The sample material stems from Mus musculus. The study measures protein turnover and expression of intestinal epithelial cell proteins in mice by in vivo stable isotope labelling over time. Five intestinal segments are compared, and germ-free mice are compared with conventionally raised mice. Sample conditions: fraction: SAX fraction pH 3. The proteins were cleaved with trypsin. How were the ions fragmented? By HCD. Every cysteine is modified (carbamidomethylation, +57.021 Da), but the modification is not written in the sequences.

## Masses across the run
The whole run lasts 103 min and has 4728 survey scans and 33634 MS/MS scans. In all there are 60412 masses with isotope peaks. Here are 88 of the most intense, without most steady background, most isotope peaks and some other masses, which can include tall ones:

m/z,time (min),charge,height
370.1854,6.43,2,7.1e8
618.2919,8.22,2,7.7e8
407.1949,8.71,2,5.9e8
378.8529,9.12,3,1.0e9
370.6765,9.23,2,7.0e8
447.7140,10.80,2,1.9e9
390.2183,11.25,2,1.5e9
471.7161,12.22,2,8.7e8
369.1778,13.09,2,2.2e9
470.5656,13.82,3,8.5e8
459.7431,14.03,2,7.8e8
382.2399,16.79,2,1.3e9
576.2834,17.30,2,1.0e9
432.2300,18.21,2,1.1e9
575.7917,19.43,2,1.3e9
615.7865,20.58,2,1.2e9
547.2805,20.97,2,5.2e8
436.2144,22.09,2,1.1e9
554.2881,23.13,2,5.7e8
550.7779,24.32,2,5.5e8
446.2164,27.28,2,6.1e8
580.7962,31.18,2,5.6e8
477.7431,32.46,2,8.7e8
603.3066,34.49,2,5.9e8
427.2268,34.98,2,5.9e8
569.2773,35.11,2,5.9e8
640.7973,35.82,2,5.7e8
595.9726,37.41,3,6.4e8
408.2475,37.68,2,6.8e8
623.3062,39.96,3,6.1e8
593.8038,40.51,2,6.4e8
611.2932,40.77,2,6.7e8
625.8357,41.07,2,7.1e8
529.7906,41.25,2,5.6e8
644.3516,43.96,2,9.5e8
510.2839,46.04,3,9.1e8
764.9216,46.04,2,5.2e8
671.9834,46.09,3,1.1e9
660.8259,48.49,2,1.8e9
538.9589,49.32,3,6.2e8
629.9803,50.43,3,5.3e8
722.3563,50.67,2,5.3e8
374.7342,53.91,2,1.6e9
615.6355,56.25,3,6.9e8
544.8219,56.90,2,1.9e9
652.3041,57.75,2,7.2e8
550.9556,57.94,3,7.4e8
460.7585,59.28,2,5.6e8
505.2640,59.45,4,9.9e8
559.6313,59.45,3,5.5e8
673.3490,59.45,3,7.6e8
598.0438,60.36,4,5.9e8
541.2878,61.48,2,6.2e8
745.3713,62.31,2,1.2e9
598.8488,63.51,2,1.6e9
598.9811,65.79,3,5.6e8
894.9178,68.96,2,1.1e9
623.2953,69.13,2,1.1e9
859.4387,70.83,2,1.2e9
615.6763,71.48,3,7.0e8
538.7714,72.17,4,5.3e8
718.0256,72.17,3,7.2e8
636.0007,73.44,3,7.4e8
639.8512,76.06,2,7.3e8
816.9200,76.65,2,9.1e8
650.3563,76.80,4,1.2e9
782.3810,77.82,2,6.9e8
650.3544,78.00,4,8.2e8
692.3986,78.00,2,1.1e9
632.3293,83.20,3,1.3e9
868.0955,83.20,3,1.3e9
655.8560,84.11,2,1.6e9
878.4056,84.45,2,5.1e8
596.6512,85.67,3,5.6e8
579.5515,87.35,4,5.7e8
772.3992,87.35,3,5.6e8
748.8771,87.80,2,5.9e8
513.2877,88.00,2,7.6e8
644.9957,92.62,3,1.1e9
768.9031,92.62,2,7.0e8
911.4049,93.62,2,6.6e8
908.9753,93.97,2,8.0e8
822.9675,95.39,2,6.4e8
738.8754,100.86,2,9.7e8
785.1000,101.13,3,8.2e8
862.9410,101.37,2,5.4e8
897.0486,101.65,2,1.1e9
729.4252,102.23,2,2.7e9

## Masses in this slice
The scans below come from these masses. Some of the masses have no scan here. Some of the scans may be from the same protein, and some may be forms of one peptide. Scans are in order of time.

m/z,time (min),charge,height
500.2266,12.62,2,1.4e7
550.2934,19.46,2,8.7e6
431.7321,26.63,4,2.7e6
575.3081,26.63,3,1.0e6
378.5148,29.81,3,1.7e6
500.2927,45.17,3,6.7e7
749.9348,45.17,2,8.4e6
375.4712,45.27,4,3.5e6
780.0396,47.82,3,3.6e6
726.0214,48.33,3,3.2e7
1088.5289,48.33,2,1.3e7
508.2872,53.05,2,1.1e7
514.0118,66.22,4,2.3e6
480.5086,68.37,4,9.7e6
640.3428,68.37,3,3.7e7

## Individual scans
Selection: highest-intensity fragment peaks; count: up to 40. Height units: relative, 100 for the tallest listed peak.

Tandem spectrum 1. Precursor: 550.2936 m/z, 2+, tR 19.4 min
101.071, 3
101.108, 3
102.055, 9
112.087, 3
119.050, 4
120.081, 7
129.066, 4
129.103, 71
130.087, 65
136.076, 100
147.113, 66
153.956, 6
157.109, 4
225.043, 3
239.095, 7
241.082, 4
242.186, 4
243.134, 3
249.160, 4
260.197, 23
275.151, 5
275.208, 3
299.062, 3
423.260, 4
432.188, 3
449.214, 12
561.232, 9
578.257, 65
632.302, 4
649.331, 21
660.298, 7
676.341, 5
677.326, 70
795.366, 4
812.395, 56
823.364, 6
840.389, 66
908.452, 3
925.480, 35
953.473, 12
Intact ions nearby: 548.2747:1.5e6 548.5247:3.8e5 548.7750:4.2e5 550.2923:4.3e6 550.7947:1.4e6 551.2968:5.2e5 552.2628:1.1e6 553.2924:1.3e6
Likeliest peptide: RYEEVYLK (99%)
Peaks accounted for: 101.11 immonium K; 102.06 immonium E; 112.09 immonium R-17; 129.10 y1-18; 130.09 y1-17; 136.08 immonium Y; 147.11 y1; 242.19 y2-18; 260.20 y2; 423.26 y3; 432.19 b3-17; 449.21 b3; 561.23 b4-17; 578.26 b4; 649.33 a5; 660.30 b5-17; 677.33 b5; 812.40 a6; 823.36 b6-17; 840.39 b6; 925.48 a7; 953.47 b7

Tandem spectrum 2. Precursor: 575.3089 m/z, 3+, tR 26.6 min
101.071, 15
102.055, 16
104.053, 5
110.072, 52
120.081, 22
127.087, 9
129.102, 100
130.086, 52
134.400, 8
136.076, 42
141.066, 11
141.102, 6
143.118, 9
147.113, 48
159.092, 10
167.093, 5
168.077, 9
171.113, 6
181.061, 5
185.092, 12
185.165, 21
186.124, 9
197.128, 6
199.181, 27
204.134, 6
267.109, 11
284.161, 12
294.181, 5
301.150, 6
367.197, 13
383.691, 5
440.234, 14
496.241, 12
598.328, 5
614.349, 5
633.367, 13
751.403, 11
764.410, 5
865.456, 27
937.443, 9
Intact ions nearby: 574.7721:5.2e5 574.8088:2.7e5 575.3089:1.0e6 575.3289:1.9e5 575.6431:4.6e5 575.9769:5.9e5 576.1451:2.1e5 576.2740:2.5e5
Likeliest peptide: LICRAHQLVHEGYK (90%)
Peaks accounted for: 101.07 immonium Q; 102.06 immonium E; 110.07 immonium H; 129.10 y1-18; 130.09 y1-17; 136.08 immonium Y; 147.11 y1; 199.18 a2; 267.11 internal HE; 367.20 y3; 440.23 b7^2+; 496.24 y4; 614.35 b5; 751.40 b6

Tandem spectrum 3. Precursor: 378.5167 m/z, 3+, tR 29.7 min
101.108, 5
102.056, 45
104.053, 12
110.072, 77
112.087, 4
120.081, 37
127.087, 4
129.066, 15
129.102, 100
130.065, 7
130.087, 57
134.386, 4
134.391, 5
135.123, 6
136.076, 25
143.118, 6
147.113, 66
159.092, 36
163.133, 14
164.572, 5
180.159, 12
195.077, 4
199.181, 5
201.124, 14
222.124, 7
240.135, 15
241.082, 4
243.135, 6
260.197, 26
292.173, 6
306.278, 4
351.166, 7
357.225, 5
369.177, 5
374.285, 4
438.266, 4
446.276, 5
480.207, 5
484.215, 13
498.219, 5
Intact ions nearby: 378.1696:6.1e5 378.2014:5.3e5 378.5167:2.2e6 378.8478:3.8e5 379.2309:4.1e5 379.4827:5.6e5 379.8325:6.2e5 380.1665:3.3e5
Likeliest peptide: unknown

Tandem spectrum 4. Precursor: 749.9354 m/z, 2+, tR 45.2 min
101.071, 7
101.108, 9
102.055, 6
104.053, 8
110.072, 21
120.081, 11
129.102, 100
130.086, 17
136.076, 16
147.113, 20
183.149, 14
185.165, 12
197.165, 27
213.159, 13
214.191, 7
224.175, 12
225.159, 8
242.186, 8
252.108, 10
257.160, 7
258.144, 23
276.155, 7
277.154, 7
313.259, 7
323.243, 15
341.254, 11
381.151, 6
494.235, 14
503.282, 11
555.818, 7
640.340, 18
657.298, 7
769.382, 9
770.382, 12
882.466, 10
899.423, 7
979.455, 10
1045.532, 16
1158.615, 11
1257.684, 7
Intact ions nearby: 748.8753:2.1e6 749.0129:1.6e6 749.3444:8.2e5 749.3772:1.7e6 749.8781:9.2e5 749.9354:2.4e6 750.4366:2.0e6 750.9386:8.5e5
Likeliest peptide: KLVLYLEHNLEK (99%)
Peaks accounted for: 101.11 a1; 102.06 immonium E; 110.07 immonium H; 129.10 y1-18; 130.09 y1-17; 136.08 immonium Y; 147.11 y1; 185.17 internal LV-28; 213.16 internal LV; 214.19 a2; 224.18 b2-18; 225.16 b2-17; 242.19 b2; 252.11 internal HN; 258.14 y2-18; 276.16 y2; 277.15 internal LY; 313.26 a3; 323.24 b3-18; 341.25 b3; 381.15 internal EHN; 494.24 internal LEHN; 503.28 y4; 555.82 b9^2+; 640.34 y5; 769.38 y6; 882.47 y7; 1045.53 y8; 1158.62 y9; 1257.68 y10

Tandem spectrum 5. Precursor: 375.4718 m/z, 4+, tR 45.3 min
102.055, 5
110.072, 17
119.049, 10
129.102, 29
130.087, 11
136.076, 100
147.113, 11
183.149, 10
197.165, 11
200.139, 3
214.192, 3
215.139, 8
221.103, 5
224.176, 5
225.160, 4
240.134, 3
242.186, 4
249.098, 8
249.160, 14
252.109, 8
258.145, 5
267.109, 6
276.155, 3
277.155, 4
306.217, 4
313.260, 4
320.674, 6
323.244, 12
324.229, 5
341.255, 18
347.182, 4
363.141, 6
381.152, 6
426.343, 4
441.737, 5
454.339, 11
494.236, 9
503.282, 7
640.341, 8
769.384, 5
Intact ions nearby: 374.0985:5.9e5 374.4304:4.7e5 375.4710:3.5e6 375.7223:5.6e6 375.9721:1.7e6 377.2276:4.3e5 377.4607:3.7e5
Same neutral mass as scan 4, at another charge and at about the same time. Recurring here: that scan's b2, b3, y1, y2, y4, y5 and y6.
Likeliest peptide: KLVLYLEHNLEK (99%)
Peaks accounted for: 102.06 immonium E; 110.07 immonium H; 129.10 y1-18; 130.09 y1-17; 136.08 immonium Y; 147.11 y1; 214.19 a2; 224.18 b2-18; 225.16 b2-17; 242.19 b2; 249.10 internal EH-18; 249.16 internal LY-28; 252.11 internal HN; 258.15 y2-18; 267.11 internal EH; 276.16 y2; 277.16 internal LY; 313.26 a3; 320.67 y5^2+; 323.24 b3-18; 324.23 b3-17; 341.26 b3; 363.14 internal EHN-18; 381.15 internal EHN; 426.34 a4; 441.74 y7^2+; 454.34 b4; 494.24 internal LEHN; 503.28 y4; 640.34 y5; 769.38 y6

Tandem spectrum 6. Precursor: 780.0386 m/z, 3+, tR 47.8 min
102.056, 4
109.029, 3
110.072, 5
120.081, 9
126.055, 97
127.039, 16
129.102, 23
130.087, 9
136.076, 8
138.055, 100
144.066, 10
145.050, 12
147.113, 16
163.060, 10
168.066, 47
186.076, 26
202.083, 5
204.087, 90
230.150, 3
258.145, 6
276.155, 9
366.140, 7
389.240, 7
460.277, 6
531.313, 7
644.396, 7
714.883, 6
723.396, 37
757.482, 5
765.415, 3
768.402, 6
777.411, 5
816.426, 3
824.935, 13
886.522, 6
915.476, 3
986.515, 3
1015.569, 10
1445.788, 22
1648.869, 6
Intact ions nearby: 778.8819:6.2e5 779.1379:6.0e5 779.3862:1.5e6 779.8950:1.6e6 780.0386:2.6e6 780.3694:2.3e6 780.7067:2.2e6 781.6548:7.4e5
Likeliest peptide: N[Glycan:HexNAc2Hex3]STKEEILAALEK (90%)
Peaks accounted for: 102.06 immonium E; 129.10 y1-18; 130.09 y1-17; 138.06 oxonium HexNAc fragment; 144.07 oxonium HexNAc fragment; 147.11 y1; 168.07 oxonium HexNAc-2H2O; 186.08 oxonium HexNAc-H2O; 202.08 b2; 204.09 oxonium HexNAc; 230.15 internal TK; 258.15 y2-18; 276.16 y2; 366.14 oxonium HexHexNAc; 389.24 y3; 460.28 y4; 531.31 y5; 644.40 y6; 723.40 Y0^2+; 757.48 y7; 824.94 Y1^2+; 886.52 y8; 915.48 b8; 986.52 b9; 1015.57 y9; 1445.79 Y0; 1648.87 Y1

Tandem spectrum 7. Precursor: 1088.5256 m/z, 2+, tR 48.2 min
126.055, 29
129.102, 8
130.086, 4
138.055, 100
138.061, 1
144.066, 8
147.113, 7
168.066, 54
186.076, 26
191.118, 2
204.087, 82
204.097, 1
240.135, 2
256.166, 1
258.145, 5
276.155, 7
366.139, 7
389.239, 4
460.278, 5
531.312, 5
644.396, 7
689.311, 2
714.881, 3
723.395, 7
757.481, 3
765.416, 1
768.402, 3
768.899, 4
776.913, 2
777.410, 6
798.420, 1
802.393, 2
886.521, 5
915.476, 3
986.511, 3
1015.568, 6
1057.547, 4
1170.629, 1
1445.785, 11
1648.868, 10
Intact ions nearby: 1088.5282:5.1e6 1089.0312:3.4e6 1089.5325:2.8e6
Likeliest peptide: N[Glycan:HexNAc2Hex2]STKEEILAALEK (90%)
Peaks accounted for: 129.10 y1-18; 130.09 y1-17; 138.06 oxonium HexNAc fragment; 144.07 oxonium HexNAc fragment; 147.11 y1; 168.07 oxonium HexNAc-2H2O; 186.08 oxonium HexNAc-H2O; 204.09 oxonium HexNAc; 256.17 internal LAA; 258.15 y2-18; 276.16 y2; 366.14 oxonium HexHexNAc; 389.24 y3; 460.28 y4; 531.31 y5; 644.40 y6; 689.31 b6; 723.40 Y0^2+; 757.48 y7; 802.39 b7; 886.52 y8; 915.48 b8; 986.51 b9; 1015.57 y9; 1057.55 b10; 1170.63 b11; 1445.79 Y0; 1648.87 Y1

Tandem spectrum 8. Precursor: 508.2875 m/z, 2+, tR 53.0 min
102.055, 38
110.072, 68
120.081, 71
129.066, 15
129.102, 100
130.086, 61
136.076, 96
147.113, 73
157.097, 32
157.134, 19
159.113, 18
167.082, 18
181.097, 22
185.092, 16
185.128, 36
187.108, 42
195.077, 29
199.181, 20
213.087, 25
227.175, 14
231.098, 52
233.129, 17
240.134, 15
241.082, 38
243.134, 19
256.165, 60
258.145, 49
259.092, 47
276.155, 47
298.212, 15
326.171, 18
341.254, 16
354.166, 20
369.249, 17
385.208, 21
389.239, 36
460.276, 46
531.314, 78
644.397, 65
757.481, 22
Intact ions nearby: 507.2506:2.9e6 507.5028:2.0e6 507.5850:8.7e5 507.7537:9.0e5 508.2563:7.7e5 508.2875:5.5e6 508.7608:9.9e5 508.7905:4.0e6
Likeliest peptide: EEILAALEK (99%)
Peaks accounted for: 102.06 a1; 129.10 y1-18; 130.09 y1-17; 147.11 y1; 157.13 internal LA-28; 185.13 internal LA; 199.18 internal IL-28; 227.18 internal IL; 231.10 a2; 241.08 b2-18; 243.13 internal EI; 256.17 internal LAA; 258.15 y2-18; 259.09 b2; 276.16 y2; 298.21 internal ILA; 354.17 b3-18; 369.25 internal ILAA; 385.21 internal AALE; 389.24 y3; 460.28 y4; 531.31 y5; 644.40 y6; 757.48 y7

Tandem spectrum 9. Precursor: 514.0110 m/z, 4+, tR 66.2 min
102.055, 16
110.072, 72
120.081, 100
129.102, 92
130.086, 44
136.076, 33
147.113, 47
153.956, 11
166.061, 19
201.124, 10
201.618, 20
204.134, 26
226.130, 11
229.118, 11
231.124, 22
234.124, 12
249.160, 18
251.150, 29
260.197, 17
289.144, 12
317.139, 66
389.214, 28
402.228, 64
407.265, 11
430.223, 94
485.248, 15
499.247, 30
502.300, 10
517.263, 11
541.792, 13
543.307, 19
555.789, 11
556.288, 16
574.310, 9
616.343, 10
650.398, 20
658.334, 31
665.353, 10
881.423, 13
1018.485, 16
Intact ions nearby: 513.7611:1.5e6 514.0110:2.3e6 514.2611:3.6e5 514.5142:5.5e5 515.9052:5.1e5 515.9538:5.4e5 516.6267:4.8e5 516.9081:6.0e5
Likeliest peptide: RCLLDTFKHTDEEFLK at M+1 (99%)
Peaks accounted for: 102.06 immonium E; 110.07 immonium H; 120.08 immonium F; 129.10 y1-18; 130.09 y1-17; 147.11 y1; 201.12 internal LD-28; 204.13 y3^2+; 229.12 internal LD; 260.20 y2; 289.14 a2; 317.14 b2; 402.23 a3; 407.27 y3; 430.22 b3; 543.31 b4; 658.33 b5; 665.35 y5; 881.42 y7; 1018.49 y8

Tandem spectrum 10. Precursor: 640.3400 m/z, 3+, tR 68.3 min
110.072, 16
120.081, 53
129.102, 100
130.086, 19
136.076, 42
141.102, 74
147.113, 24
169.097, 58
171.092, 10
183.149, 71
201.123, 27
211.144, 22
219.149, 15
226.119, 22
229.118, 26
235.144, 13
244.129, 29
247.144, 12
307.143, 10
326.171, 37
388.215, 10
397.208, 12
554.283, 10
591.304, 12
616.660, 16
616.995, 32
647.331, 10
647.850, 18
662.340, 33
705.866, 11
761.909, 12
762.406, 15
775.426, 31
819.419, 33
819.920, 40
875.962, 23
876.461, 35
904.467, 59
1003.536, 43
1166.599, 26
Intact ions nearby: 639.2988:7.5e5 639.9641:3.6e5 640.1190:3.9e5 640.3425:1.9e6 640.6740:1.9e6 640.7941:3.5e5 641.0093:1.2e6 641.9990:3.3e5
Likeliest peptide: APLDLDKYVEIARQCK (99%)
Peaks accounted for: 129.10 y1-18; 130.09 y1-17; 136.08 immonium Y; 141.10 a2; 147.11 y1; 169.10 b2; 183.15 internal PL-28; 201.12 internal LD-28; 211.14 internal PL; 229.12 internal LD; 244.13 internal DK; 307.14 y2; 326.17 internal PLD; 388.22 y6^2+; 397.21 b4; 554.28 internal PLDLD; 591.30 y4; 616.66 y15^3+; 617.00 y15^3+ 13C; 647.85 y10^2+; 662.34 y5; 761.91 y12^2+; 762.41 y12^2+ 13C; 775.43 y6; 819.42 y13^2+; 819.92 y13^2+ 13C; 875.96 y14^2+; 876.46 y14^2+ 13C; 904.47 y7; 1003.54 y8; 1166.60 y9

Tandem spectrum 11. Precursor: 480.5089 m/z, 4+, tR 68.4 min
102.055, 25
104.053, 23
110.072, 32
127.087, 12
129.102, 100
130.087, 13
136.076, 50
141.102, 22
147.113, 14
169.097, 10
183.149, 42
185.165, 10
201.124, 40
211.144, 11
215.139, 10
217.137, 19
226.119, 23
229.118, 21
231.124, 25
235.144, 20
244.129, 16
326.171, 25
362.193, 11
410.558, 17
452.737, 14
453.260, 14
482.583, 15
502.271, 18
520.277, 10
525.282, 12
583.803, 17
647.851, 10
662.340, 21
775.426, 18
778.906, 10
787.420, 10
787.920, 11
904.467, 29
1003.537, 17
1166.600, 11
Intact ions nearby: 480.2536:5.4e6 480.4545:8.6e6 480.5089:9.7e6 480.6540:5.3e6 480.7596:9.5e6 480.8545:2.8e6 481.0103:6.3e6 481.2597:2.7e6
Same neutral mass as scan 10, at another charge and at about the same time. Recurring here: scan 10's b2, y1, y5, y6, y7, y8, y9 and y10^2+.
Likeliest peptide: APLDLDKYVEIARQCK (99%)
Peaks accounted for: 102.06 immonium E; 129.10 y1-18; 130.09 y1-17; 136.08 immonium Y; 141.10 a2; 147.11 y1; 169.10 b2; 326.17 internal PLD; 452.74 y7^2+; 502.27 y8^2+; 520.28 internal LDKY; 583.80 y9^2+; 647.85 y10^2+; 662.34 y5; 775.43 y6; 904.47 y7; 1003.54 y8; 1166.60 y9

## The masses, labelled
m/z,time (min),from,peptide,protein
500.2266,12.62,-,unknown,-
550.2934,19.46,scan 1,RYEEVYLK,Rb1
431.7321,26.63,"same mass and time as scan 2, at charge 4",LICRAHQLVHEGYK,Ppp6c
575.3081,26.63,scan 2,LICRAHQLVHEGYK,Ppp6c
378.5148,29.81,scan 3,unknown,-
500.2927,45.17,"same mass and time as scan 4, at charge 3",KLVLYLEHNLEK,Psap
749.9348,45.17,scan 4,KLVLYLEHNLEK,Psap
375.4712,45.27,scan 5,KLVLYLEHNLEK,Psap
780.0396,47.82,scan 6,N[Glycan:HexNAc2Hex3]STKEEILAALEK,Psap
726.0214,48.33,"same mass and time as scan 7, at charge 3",N[Glycan:HexNAc2Hex2]STKEEILAALEK,Psap
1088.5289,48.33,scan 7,N[Glycan:HexNAc2Hex2]STKEEILAALEK,Psap
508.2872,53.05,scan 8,EEILAALEK,Psap
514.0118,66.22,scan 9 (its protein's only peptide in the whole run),RCLLDTFKHTDEEFLK at M+1,Ilkap (rests on one peptide)
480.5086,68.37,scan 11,APLDLDKYVEIARQCK,Ppp6c
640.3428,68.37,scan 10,APLDLDKYVEIARQCK,Ppp6c

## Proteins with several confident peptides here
- Scans 2, 10 and 11: 2 peptides of Serine/threonine-protein phosphatase 6 catalytic subunit (Ppp6c, Q9CQR6). These scans cover residues 2-17 and 232-245 of its 305 residues.
- Scans 4, 5, 6, 7 and 8: 3 peptides of Prosaposin (Psap, Q61207). These scans cover residues 447-471 of its 557 residues.